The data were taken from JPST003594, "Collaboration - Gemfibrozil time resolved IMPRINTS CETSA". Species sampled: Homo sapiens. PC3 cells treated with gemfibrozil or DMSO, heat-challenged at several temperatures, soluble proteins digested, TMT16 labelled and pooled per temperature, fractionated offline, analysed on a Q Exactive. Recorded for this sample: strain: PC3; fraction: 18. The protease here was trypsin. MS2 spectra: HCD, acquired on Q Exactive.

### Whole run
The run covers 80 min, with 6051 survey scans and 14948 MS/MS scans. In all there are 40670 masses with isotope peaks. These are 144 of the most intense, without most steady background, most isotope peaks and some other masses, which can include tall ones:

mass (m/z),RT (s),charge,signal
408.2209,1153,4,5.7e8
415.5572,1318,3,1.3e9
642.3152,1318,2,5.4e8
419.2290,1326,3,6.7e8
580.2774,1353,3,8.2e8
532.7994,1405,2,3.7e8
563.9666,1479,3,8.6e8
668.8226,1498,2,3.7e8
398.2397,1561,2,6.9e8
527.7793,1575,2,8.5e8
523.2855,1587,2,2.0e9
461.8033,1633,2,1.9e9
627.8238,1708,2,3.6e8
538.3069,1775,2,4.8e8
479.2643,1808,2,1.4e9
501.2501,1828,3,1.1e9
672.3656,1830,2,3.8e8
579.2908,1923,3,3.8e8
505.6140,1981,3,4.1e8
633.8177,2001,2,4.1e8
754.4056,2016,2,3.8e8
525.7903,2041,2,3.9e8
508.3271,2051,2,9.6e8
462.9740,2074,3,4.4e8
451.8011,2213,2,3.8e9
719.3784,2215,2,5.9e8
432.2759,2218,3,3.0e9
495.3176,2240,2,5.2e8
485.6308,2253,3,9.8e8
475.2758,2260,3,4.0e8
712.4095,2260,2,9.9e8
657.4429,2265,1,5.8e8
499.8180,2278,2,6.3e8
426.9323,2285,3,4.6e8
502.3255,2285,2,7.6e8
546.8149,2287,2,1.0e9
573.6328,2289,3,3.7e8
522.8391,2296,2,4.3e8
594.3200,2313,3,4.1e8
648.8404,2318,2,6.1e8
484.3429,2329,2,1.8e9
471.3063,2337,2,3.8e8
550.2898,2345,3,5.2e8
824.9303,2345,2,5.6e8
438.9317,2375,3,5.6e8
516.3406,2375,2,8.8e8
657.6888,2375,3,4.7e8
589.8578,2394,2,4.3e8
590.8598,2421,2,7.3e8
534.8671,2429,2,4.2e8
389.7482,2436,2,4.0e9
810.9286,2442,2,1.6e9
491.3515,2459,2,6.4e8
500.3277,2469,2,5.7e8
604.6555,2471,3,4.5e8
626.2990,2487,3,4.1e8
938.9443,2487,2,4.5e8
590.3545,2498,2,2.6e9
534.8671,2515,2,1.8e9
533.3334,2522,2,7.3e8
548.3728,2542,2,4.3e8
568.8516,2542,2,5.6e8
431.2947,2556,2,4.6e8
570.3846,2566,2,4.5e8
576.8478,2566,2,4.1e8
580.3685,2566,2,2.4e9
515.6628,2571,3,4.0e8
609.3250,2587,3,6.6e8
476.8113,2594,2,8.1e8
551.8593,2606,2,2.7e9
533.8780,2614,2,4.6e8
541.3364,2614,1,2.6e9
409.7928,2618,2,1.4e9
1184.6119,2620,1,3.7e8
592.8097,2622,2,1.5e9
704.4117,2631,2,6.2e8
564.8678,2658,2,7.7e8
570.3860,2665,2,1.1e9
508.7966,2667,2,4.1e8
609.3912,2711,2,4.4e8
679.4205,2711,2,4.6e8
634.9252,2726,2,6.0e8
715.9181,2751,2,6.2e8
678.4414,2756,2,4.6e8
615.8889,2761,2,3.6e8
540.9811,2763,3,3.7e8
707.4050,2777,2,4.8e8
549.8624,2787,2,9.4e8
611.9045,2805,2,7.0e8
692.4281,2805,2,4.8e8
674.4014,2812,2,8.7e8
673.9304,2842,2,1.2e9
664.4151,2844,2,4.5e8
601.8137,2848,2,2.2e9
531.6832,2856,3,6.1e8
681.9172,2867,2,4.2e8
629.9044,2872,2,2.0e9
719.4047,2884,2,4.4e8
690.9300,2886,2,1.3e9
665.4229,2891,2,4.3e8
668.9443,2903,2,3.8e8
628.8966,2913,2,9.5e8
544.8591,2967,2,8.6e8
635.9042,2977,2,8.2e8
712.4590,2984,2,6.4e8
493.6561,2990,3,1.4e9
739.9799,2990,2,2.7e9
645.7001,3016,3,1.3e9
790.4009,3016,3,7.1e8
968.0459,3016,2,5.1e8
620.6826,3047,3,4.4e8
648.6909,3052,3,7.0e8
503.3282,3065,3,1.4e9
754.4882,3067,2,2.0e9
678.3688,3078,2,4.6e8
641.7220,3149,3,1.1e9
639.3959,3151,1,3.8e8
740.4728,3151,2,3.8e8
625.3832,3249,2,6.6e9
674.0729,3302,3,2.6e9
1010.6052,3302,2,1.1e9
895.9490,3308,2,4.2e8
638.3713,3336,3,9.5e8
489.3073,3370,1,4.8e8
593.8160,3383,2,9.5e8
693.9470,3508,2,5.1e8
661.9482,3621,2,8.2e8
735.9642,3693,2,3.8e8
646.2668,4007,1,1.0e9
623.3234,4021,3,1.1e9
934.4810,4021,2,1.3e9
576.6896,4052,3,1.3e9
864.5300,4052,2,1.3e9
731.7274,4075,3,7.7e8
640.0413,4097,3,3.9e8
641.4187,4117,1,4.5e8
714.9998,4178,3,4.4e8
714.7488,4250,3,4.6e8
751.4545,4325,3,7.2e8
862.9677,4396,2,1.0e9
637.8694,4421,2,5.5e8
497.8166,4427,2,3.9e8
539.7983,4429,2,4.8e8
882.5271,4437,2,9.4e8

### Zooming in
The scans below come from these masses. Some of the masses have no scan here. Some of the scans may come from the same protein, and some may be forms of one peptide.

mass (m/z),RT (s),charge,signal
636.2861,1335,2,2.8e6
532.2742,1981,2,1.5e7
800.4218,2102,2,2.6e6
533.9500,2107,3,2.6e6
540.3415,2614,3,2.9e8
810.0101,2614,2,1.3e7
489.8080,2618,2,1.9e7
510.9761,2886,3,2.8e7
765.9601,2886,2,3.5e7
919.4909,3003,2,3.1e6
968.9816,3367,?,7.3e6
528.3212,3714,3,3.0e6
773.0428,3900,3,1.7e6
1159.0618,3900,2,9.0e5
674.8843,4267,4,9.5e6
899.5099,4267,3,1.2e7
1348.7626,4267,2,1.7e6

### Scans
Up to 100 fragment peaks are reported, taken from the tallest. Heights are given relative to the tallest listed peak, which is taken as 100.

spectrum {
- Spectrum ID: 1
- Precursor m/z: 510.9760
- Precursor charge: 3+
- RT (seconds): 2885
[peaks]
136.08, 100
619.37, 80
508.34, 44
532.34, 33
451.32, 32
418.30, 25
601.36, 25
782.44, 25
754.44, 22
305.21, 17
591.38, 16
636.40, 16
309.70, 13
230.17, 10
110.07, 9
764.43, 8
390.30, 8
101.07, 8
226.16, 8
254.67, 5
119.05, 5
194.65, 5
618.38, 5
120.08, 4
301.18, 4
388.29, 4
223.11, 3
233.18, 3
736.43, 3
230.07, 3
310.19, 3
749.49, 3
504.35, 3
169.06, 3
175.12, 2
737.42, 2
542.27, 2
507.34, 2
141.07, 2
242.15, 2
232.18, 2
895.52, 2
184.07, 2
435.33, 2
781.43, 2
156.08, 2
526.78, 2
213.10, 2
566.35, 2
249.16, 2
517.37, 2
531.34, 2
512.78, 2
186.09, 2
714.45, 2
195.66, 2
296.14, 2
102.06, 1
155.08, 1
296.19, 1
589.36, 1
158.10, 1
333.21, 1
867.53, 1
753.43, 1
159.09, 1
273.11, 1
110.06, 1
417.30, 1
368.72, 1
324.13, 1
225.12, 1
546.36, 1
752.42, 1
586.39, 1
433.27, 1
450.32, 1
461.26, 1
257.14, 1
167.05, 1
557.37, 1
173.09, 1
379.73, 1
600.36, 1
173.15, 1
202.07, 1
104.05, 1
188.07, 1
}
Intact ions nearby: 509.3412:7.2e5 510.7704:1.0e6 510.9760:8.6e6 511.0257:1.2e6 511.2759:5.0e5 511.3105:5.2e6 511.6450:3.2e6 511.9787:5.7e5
Peak assignments:
ion	m/z
y1 +K[+304.2071]	451.32
y1^2	226.16
y2 +G	508.34
y2^2	254.67
y3 +Q	636.40
y4 +I	749.49
b1 +[+304.2071]-L	418.30
b2 +N	532.34
b3 +S	619.37
b4 +Y	782.44
b5 +I	895.52
y3-NH3^2	310.19
b3-H2O	601.36
b4-H2O	764.43
a1	390.30
a2	504.35
a3	591.38
a4	754.44
a5	867.53
QG internal	186.09
IQ internal	242.15
imm Q	101.07
imm Y	136.08
intact tag	305.21
Assignment: [+304.2071]-LNSYIQGK[+304.2071] [99%]
Protein: Heme-binding protein 2 (HEBP2, Q9Y5Z4)

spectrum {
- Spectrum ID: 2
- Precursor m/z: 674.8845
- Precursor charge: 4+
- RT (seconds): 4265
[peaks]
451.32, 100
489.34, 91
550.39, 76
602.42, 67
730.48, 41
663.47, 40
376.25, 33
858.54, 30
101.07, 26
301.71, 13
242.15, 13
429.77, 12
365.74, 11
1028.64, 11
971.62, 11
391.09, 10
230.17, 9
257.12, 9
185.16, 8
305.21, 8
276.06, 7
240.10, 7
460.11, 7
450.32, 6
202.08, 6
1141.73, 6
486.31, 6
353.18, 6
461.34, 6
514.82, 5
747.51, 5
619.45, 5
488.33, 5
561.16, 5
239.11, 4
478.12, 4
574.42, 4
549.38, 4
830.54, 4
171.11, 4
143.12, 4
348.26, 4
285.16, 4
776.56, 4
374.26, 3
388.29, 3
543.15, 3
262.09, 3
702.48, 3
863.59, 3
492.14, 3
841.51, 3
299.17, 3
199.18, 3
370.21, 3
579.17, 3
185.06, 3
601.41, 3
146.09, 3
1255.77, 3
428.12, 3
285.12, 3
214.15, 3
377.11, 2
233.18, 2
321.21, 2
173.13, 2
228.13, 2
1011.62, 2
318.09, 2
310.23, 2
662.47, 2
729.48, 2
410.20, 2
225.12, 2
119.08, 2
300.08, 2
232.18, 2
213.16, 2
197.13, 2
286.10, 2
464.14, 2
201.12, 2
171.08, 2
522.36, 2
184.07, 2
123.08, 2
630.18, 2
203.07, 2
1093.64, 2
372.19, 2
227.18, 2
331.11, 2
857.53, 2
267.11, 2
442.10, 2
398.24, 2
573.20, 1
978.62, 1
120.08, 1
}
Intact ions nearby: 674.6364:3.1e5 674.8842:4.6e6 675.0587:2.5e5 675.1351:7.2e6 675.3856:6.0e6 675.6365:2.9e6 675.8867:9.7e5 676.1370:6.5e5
Peak assignments:
ion	m/z
y1 +K[+304.2071]	451.32
y2 +V	550.39
y3 +L	663.47
y4 +I	776.56
y5 +S	863.59
y6 +D	978.62
y7 +D	1093.64
b1 +[+304.2071]-A	376.25
b2 +I	489.34
b3 +L	602.42
b4 +Q	730.48
b5 +Q	858.54
b6 +L	971.62
b7 +G	1028.64
b8 +L	1141.73
b9 +N	1255.77
b5-NH3	841.51
b7-NH3	1011.62
a1	348.26
a2	461.34
a3	574.42
a4	702.48
a5	830.54
LG-CO internal	143.12
LG internal	171.11
SI-CO internal	173.13
NS-H2O internal	184.07
DS-H2O internal	185.06
LV-CO internal	185.16
IL-CO internal	199.18
SI internal	201.12
NS internal	202.08
DS internal	203.07
LV internal	213.16
LQ-CO internal	214.15
IL internal	227.18
LN internal	228.13
LQ internal	242.15
QQ internal	257.12
TC[+57.0215] internal	262.09
C[+57.0215]D internal	276.06
GLN internal	285.16
QLG internal	299.17
DDS-H2O internal	300.08
DDS internal	318.09
LQQ internal	370.21
GLNS internal	372.19
TC[+57.0215]D internal	377.11
C[+57.0215]DD internal	391.09
LGLN internal	398.24
STC[+57.0215]D internal	464.14
C[+57.0215]DDS internal	478.12
TC[+57.0215]DD internal	492.14
imm Q	101.07
intact tag	305.21
Assignment: [+304.2071]-AILQQLGLNSTC[+57.0215]DDSILVK[+304.2071] [99%]
Protein: Hexokinase-1 (HK1, P19367)

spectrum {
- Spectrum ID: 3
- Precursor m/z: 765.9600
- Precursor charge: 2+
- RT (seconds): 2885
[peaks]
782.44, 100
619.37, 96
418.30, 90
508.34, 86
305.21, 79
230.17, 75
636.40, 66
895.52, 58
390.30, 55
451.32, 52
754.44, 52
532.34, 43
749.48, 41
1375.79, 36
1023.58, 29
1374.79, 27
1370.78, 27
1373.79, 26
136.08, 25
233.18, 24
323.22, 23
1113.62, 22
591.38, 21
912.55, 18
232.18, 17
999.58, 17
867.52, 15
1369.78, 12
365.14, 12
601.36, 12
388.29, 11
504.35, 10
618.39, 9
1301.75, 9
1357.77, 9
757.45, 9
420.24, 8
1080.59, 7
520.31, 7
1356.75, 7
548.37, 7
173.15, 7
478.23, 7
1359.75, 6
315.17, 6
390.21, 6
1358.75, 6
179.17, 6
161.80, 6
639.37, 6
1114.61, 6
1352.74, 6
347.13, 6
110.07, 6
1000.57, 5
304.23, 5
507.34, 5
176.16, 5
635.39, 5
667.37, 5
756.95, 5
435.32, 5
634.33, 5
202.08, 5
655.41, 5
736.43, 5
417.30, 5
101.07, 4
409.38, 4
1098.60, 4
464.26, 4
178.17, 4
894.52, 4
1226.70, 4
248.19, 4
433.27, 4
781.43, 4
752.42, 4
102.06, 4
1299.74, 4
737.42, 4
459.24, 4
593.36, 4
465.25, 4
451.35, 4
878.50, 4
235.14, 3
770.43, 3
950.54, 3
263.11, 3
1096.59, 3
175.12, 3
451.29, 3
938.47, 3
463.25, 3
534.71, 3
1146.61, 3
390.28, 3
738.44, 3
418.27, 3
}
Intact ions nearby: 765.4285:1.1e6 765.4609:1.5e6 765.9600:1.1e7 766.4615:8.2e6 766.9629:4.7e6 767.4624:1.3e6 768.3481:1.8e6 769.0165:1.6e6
Same neutral mass as scan 1, in a different charge state and at about the same time. Recurring here: that scan's b2, b3, b4, b5, y1, y2, y3 and y4.
Peak assignments:
ion	m/z
y1 +K[+304.2071]	451.32
y2 +G	508.34
y3 +Q	636.40
y4 +I	749.48
y5 +Y	912.55
y6 +S	999.58
y7 +N	1113.62
b1 +[+304.2071]-L	418.30
b2 +N	532.34
b3 +S	619.37
b4 +Y	782.44
b5 +I	895.52
b6 +Q	1023.58
y3-H2O	618.39
y7-NH3	1096.59
b3-H2O	601.36
b5-NH3	878.50
a1	390.30
a2	504.35
a3	591.38
a4	754.44
a5	867.52
precursor-NH3^2	757.45
NS internal	202.08
NSY-H2O internal	347.13
NSY internal	365.14
NSYI internal	478.23
imm Q	101.07
imm Y	136.08
intact tag	305.21
Assignment: [+304.2071]-LNSYIQGK[+304.2071] [99%]
Protein: Heme-binding protein 2 (HEBP2, Q9Y5Z4)

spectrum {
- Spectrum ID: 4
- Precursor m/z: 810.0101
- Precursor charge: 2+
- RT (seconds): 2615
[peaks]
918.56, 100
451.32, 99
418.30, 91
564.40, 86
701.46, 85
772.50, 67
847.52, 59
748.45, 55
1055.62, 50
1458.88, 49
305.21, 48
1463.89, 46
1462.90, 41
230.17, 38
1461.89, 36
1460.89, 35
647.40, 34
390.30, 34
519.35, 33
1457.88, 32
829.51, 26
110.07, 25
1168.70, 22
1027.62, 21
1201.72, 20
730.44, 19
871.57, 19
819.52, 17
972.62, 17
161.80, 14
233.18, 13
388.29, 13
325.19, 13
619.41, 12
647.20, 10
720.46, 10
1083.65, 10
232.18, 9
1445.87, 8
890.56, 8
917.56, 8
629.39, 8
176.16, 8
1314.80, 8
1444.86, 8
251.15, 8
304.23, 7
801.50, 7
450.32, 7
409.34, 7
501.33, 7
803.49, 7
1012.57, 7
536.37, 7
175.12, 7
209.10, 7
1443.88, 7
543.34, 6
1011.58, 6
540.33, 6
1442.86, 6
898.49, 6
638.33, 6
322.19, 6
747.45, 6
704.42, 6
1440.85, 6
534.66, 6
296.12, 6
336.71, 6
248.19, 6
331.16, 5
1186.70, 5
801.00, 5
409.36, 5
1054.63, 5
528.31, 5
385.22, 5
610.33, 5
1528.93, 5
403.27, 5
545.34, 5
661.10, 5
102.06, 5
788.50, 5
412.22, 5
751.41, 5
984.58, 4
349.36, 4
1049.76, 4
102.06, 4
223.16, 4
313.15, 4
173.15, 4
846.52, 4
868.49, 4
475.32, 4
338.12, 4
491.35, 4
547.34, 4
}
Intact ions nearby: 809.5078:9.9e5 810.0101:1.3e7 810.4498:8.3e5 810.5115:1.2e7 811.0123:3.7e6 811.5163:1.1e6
Peak assignments:
ion	m/z
y1 +K[+304.2071]	451.32
y2 +L	564.40
y3 +H	701.46
y4 +A	772.50
y5 +V	871.57
y6 +T	972.62
y8 +TQ	1201.72
b1 +[+304.2071]-L	418.30
b2 +T	519.35
b3 +Q	647.40
b4 +T	748.45
b5 +V	847.52
b6 +A	918.56
b7 +H	1055.62
b7^2	528.31
b8 +L	1168.70
y7-NH3	1083.65
b2-H2O	501.33
b3-H2O	629.39
b4-H2O	730.44
b5-H2O	829.51
a1	390.30
a2	491.35
a3	619.41
a4	720.46
a5	819.52
a6	890.56
a7	1027.62
precursor-H2O^2	801.00
precursor-NH3^2	801.50
AH internal	209.10
HL-CO internal	223.16
HL internal	251.15
TQT-H2O internal	313.15
AHL internal	322.19
TQT internal	331.16
imm H	110.07
intact tag	305.21
Assignment: [+304.2071]-LTQTVAHLK[+304.2071] [99%]
Protein: Ubiquitin-like protein ISG15 (ISG15, P05161)

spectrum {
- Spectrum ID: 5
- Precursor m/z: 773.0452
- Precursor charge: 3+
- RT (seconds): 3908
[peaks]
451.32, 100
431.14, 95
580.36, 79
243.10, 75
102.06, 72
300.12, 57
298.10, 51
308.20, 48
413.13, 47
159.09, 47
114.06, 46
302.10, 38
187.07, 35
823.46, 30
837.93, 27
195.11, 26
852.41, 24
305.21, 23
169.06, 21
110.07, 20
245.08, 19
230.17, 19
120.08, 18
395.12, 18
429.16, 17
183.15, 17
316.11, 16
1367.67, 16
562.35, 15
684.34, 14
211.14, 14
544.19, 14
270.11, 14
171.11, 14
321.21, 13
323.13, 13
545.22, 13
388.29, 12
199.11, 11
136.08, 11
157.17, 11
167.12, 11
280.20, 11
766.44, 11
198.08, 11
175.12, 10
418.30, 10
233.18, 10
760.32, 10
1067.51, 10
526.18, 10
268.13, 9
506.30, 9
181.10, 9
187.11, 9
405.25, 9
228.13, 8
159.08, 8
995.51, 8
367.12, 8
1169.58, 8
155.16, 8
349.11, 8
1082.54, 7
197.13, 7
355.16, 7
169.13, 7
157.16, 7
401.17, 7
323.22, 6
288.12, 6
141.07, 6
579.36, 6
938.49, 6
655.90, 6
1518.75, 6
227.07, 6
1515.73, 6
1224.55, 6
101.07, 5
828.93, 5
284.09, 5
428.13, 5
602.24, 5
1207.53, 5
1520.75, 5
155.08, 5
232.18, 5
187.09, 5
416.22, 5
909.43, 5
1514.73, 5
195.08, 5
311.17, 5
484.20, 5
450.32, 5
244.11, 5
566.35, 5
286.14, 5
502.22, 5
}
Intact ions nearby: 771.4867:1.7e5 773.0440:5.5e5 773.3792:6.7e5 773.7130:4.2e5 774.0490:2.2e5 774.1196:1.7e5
Peak assignments:
ion	m/z
y1 +K[+304.2071]	451.32
y2 +E	580.36
y3 +W	766.44
y4 +G	823.46
y5 +D	938.49
y6 +G	995.51
y7 +S	1082.54
y8 +S	1169.58
y10 +PT	1367.67
y10^2	684.34
y13^2 +PPL	837.93
b1 +[+42.0106]-A	114.06
b2 +E	243.10
b3 +G	300.12
b4 +E	429.16
b5 +D	544.19
y2-H2O	562.35
y13-H2O^2	828.93
b5-H2O	526.18
a4	401.17
PTS-H2O internal	268.13
GED-H2O internal	284.09
PTS internal	286.14
EGE-H2O internal	298.10
GED internal	302.10
PPL internal	308.20
EGE internal	316.11
PPLP internal	405.25
EGED internal	431.14
PPLPT internal	506.30
PTSSGD internal	545.22
imm E	102.06
imm W	159.09
intact tag	305.21
Assignment: [+42.0106]-AEGEDVPPLPTSSGDGWEK[+304.2071] [99%]
Protein: TBC1 domain family member 23 (TBC1D23, Q9NUY8)

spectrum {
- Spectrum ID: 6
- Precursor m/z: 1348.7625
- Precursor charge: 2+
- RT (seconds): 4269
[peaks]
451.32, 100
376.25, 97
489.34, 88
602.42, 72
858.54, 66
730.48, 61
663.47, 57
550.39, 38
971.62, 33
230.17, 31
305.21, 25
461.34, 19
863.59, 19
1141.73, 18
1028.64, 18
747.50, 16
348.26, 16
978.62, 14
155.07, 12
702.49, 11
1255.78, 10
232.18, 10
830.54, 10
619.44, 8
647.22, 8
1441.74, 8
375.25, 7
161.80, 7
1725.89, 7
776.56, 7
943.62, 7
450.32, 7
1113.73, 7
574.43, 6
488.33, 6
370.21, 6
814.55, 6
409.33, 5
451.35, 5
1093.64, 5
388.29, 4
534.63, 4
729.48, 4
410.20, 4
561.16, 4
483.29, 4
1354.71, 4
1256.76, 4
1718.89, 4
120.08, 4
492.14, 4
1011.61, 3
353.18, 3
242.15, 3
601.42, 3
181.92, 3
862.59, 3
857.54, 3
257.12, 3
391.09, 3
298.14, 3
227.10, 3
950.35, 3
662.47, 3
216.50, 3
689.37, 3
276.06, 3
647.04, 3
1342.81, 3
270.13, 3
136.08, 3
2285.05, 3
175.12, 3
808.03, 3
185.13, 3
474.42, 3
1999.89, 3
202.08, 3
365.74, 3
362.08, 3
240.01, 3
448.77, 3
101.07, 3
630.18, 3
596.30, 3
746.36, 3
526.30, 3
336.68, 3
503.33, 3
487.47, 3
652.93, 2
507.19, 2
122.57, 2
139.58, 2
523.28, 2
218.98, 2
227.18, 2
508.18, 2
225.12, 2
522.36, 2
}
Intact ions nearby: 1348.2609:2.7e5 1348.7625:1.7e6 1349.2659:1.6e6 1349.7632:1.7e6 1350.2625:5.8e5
Same neutral mass as scan 2, in a different charge state and at about the same time. Recurring here: scan 2's b9, y1, y2, y3, y4, y5, y6 and y7.
Peak assignments:
ion	m/z
y1 +K[+304.2071]	451.32
y2 +V	550.39
y3 +L	663.47
y4 +I	776.56
y5 +S	863.59
y6 +D	978.62
y7 +D	1093.64
y10 +STC[+57.0215]	1441.74
y13 +GLN	1725.89
b1 +[+304.2071]-A	376.25
b2 +I	489.34
b3 +L	602.42
b4 +Q	730.48
b5 +Q	858.54
b6 +L	971.62
b7 +G	1028.64
b8 +L	1141.73
b9 +N	1255.78
b10 +S	1342.81
b13 +TC[+57.0215]D	1718.89
b7-NH3	1011.61
a1	348.26
a2	461.34
a3	574.43
a4	702.49
a5	830.54
a6	943.62
a8	1113.73
NS internal	202.08
IL internal	227.18
LQ internal	242.15
QQ internal	257.12
C[+57.0215]D internal	276.06
LQQ internal	370.21
C[+57.0215]DD internal	391.09
ILQQ internal	483.29
TC[+57.0215]DD internal	492.14
imm Q	101.07
intact tag	305.21
Assignment: [+304.2071]-AILQQLGLNSTC[+57.0215]DDSILVK[+304.2071] [99%]
Protein: Hexokinase-1 (HK1, P19367)

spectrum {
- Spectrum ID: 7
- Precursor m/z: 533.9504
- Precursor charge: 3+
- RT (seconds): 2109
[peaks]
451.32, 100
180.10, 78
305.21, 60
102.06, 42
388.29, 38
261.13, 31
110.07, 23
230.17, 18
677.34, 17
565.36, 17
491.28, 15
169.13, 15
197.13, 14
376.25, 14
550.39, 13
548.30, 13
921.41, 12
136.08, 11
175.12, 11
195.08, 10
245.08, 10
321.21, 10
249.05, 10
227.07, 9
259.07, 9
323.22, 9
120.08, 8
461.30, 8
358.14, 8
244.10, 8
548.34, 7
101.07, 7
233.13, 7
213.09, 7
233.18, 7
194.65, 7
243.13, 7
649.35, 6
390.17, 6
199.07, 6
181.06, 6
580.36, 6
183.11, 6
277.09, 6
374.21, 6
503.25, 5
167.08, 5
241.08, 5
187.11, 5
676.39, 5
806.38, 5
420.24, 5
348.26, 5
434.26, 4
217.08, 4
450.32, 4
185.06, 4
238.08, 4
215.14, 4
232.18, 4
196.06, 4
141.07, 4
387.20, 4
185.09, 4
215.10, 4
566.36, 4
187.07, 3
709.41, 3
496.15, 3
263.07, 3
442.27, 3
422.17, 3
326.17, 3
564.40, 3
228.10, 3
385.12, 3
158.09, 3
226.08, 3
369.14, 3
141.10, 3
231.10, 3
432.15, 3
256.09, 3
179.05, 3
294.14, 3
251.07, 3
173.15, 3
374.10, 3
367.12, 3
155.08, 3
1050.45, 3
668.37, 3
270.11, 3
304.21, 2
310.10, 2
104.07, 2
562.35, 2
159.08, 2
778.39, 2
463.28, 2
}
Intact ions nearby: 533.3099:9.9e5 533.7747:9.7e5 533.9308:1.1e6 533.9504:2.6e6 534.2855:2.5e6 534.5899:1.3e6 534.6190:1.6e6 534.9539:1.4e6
Peak assignments:
ion	m/z
y1 +K[+304.2071]	451.32
y2 +V	550.39
b1 +[+304.2071]-A	376.25
b2 +D	491.28
b3 +G	548.30
b4 +E	677.34
b5 +E	806.38
b6 +D	921.41
b7 +E	1050.45
a1	348.26
a2	463.28
a4	649.35
a5	778.39
imm E	102.06
intact tag	305.21
Assignment: [+304.2071]-ADGEEDEVK[+304.2071] [99%]
Protein: Spliceosome associated factor 3, U4/U6 recycling protein (SART3, Q15020)

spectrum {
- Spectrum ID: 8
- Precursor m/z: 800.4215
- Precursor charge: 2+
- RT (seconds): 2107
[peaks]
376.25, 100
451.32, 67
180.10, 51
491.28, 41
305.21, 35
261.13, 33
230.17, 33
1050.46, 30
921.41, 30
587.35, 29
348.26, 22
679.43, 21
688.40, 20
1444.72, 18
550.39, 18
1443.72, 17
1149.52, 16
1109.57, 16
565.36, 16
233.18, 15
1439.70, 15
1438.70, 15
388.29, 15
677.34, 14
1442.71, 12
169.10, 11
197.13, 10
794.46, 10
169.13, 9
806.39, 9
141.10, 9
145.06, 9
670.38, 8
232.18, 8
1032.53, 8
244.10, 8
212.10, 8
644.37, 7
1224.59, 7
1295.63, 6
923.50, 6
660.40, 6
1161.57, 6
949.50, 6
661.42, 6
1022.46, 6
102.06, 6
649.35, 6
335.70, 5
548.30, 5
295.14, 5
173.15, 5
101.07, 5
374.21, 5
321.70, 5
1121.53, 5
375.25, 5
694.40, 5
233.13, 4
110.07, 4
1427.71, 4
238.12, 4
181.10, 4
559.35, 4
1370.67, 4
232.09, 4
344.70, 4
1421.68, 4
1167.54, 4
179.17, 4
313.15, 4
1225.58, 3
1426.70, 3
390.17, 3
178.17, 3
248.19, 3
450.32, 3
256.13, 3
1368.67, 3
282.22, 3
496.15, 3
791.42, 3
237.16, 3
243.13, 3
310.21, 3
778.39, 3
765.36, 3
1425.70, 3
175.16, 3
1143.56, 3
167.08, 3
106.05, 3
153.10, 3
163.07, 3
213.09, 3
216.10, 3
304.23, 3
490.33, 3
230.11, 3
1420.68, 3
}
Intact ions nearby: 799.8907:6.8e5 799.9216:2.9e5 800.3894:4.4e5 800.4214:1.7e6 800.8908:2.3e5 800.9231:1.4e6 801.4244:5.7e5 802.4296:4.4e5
The same neutral mass as scan 7, in a different charge state and at about the same time. Shared peaks include scan 7's b2, b3, b4, b5, b6, b7, y1 and y2.
Peak assignments:
ion	m/z
y1 +K[+304.2071]	451.32
y2 +V	550.39
y3 +E	679.43
y4 +D	794.46
y5 +E	923.50
y7 +GE	1109.57
y8 +D	1224.59
b1 +[+304.2071]-A	376.25
b2 +D	491.28
b3 +G	548.30
b4 +E	677.34
b5 +E	806.39
b6 +D	921.41
b7 +E	1050.46
b8 +V	1149.52
y3-H2O	661.42
a1	348.26
a4	649.35
a5	778.39
a7	1022.46
a8	1121.53
precursor-H2O^2	791.42
imm E	102.06
intact tag	305.21
Assignment: [+304.2071]-ADGEEDEVK[+304.2071] [99%]
Protein: Spliceosome associated factor 3, U4/U6 recycling protein (SART3, Q15020)

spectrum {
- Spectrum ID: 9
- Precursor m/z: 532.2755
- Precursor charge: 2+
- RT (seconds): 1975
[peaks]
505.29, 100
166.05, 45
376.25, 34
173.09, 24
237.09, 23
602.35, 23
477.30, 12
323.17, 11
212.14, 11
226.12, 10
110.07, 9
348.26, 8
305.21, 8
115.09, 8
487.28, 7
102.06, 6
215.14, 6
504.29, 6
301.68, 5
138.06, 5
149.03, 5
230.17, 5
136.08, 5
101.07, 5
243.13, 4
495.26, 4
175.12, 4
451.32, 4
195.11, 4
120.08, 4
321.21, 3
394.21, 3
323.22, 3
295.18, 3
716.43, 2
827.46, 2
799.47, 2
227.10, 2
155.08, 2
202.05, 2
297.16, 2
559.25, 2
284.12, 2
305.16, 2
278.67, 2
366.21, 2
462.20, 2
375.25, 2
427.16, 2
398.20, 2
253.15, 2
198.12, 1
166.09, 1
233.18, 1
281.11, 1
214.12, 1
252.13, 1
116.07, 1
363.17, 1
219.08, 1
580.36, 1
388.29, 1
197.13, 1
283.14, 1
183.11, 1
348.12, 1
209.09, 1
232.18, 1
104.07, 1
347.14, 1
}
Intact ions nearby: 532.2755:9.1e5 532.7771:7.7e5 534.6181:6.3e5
Peak assignments:
ion	m/z
y1 +M[+15.9949]	166.05
y2 +A	237.09
y4 +PQ	462.20
y5 +P	559.25
b1 +[+304.2071]-A	376.25
b2 +E	505.29
b3 +P	602.35
b5 +PQ	827.46
y2-CH4SO	173.09
y2-H2O	219.08
y3-H2O	347.14
y3-NH3	348.12
y4-CH4SO	398.20
y5-CH4SO	495.26
b2-H2O	487.28
a1	348.26
a2	477.30
a5	799.47
PP internal	195.11
PQ-CO internal	198.12
EP-H2O internal	209.09
PQ internal	226.12
EP internal	227.10
PQA internal	297.16
PPQ internal	323.17
PPQA internal	394.21
imm Q	101.07
imm E	102.06
intact tag	305.21
Assignment: [+304.2071]-AEPPQAM[+15.9949] [98%]
Protein: Interleukin enhancer-binding factor 3 (ILF3, Q12906)

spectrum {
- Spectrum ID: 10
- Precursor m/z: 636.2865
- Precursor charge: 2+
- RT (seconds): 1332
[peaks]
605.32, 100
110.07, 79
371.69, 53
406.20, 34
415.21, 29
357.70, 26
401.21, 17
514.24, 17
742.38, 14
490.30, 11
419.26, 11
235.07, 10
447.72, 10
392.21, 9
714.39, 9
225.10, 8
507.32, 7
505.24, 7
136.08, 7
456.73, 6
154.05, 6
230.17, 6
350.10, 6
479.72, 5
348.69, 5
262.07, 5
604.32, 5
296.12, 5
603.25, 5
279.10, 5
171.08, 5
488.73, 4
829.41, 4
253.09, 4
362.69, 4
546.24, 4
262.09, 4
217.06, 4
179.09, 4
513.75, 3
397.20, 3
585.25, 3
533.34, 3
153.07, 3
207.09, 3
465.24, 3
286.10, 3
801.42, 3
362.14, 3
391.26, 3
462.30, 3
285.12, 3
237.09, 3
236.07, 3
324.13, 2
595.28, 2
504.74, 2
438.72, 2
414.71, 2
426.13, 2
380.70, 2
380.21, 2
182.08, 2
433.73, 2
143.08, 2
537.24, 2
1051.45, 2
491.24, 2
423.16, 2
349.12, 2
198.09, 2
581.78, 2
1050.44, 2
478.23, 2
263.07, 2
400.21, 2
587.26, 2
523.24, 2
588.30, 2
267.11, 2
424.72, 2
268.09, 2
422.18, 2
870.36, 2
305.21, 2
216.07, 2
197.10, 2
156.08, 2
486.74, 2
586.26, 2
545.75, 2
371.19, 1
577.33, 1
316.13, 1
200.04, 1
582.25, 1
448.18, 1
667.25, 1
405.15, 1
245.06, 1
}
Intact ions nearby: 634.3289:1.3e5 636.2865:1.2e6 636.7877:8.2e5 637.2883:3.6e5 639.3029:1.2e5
Peak assignments:
ion	m/z
y1 +Y	182.08
y2 +N	296.12
y5 +HSM[+15.9949]	667.25
b1 +[+304.2071]-N	419.26
b2 +A	490.30
b3 +D	605.32
b4 +H	742.38
b4^2	371.69
b5 +S	829.41
b5^2	415.21
b6^2 +M[+15.9949]	488.73
b7^2 +N	545.75
y2-NH3	279.10
y3-NH3	426.13
y5-CH4SO	603.25
b3-NH3	588.30
b4-H2O^2	362.69
b5-H2O^2	406.20
b6-H2O^2	479.72
b7-NH3^2	537.24
a1	391.26
a2	462.30
a3	577.33
a4	714.39
a5	801.42
HS-CO internal	197.10
HS-H2O internal	207.09
SM[+15.9949]-H2O internal	217.06
HS internal	225.10
SM[+15.9949] internal	235.07
DH internal	253.09
M[+15.9949]N internal	262.09
ADH internal	324.13
SM[+15.9949]N internal	349.12
imm H	110.07
imm Y	136.08
intact tag	305.21
Assignment: [+304.2071]-NADHSM[+15.9949]NY [99%]
Protein: Interleukin enhancer-binding factor 3 (ILF3, Q12906)

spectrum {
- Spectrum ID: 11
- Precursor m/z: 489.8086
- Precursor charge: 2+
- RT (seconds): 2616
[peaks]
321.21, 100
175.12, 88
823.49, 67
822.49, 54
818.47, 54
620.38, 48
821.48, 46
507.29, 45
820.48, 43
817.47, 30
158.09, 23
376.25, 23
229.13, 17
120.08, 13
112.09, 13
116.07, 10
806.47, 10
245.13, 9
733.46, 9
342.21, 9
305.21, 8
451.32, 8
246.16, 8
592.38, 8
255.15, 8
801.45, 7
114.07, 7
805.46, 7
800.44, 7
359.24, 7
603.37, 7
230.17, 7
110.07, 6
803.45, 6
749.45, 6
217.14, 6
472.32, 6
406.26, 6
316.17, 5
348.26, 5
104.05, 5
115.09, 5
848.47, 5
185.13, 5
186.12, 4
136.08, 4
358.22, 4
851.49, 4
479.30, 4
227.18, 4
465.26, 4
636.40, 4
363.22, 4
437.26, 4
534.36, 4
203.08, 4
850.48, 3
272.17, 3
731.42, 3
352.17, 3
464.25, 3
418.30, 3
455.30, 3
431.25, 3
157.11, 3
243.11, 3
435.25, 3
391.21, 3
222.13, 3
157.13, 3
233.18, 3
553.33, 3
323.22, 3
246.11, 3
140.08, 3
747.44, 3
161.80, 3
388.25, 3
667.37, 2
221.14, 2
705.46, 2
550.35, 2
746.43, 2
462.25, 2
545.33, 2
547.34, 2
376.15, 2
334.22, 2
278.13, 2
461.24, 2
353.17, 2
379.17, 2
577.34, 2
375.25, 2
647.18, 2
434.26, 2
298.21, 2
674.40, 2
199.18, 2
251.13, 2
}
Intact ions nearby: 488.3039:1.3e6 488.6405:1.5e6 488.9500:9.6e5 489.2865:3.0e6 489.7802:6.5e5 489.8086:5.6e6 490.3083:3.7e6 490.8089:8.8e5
Peak assignments: -
Assignment: unknown

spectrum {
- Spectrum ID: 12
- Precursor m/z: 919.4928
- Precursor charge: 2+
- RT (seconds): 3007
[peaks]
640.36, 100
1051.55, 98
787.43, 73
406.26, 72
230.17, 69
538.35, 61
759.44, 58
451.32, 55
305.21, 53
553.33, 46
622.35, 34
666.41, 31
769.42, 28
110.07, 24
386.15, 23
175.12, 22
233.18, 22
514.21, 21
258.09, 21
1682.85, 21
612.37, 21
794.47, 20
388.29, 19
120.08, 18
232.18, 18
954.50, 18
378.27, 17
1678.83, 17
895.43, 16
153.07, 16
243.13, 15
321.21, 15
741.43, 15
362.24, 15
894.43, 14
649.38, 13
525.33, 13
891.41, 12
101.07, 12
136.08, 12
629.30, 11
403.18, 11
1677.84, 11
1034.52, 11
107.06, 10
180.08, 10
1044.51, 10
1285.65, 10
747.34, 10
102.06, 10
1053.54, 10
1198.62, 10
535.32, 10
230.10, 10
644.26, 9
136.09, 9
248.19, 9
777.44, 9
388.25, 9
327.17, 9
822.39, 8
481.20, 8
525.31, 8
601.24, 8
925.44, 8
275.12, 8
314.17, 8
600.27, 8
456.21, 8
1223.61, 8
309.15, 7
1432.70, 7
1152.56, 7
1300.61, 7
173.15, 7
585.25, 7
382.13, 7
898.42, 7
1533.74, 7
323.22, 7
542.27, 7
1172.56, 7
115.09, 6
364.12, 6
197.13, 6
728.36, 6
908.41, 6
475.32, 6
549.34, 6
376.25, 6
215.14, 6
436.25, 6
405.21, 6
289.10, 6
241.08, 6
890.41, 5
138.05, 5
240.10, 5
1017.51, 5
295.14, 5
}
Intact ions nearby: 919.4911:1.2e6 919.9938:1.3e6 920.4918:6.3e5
Peak assignments:
ion	m/z
y1 +K[+304.2071]	451.32
y2 +S	538.35
y3 +Q	666.41
y4 +Q	794.47
y5 +C[+57.0215]	954.50
y6 +P	1051.55
y7 +F	1198.62
y8 +S	1285.65
b1 +[+304.2071]-T	406.26
b2 +F	553.33
b3 +S	640.36
b4 +F	787.43
b6 +PC[+57.0215]	1044.51
y3-NH3	649.38
y4-NH3	777.44
y6-NH3	1034.52
b2-H2O	535.32
b3-H2O	622.35
b4-H2O	769.42
a1	378.27
a2	525.33
a3	612.37
a4	759.44
PC[+57.0215]-CO internal	230.10
PC[+57.0215] internal	258.09
C[+57.0215]Q internal	289.10
PC[+57.0215]Q internal	386.15
PC[+57.0215]QQ internal	514.21
PC[+57.0215]QQS internal	601.24
imm Q	101.07
imm F	120.08
intact tag	305.21
Assignment: [+304.2071]-TFSFPC[+57.0215]QQSK[+304.2071] [99%]
Protein: Hexokinase-1 (HK1, P19367)

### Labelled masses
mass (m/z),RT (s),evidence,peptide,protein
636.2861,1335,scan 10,[+304.2071]-NADHSM[+15.9949]NY,ILF3
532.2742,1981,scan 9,[+304.2071]-AEPPQAM[+15.9949],ILF3
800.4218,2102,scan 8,[+304.2071]-ADGEEDEVK[+304.2071],SART3
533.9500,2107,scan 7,[+304.2071]-ADGEEDEVK[+304.2071],SART3
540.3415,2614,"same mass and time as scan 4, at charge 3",[+304.2071]-LTQTVAHLK[+304.2071],ISG15
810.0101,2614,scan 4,[+304.2071]-LTQTVAHLK[+304.2071],ISG15
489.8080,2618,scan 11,no label,-
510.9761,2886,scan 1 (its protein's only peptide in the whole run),[+304.2071]-LNSYIQGK[+304.2071],HEBP2 (rests on one peptide)
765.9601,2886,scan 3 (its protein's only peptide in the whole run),[+304.2071]-LNSYIQGK[+304.2071],HEBP2 (rests on one peptide)
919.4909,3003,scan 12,[+304.2071]-TFSFPC[+57.0215]QQSK[+304.2071],HK1
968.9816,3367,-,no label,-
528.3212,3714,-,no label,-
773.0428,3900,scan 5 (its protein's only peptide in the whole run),[+42.0106]-AEGEDVPPLPTSSGDGWEK[+304.2071],TBC1D23 (rests on one peptide)
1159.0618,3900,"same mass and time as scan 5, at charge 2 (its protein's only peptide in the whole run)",[+42.0106]-AEGEDVPPLPTSSGDGWEK[+304.2071],TBC1D23 (rests on one peptide)
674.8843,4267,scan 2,[+304.2071]-AILQQLGLNSTC[+57.0215]DDSILVK[+304.2071],HK1
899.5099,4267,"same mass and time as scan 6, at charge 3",[+304.2071]-AILQQLGLNSTC[+57.0215]DDSILVK[+304.2071],HK1
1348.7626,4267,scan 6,[+304.2071]-AILQQLGLNSTC[+57.0215]DDSILVK[+304.2071],HK1

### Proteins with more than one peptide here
- Scans 2, 6 and 12: 2 peptides of Hexokinase-1 (HK1, P19367). These scans cover residues 153-162 and 802-820 of its 917 residues.
- Scans 9 and 10: 2 peptides of Interleukin enhancer-binding factor 3 (ILF3, Q12906). These scans cover residues 397-403 and 884-891 of its 894 residues.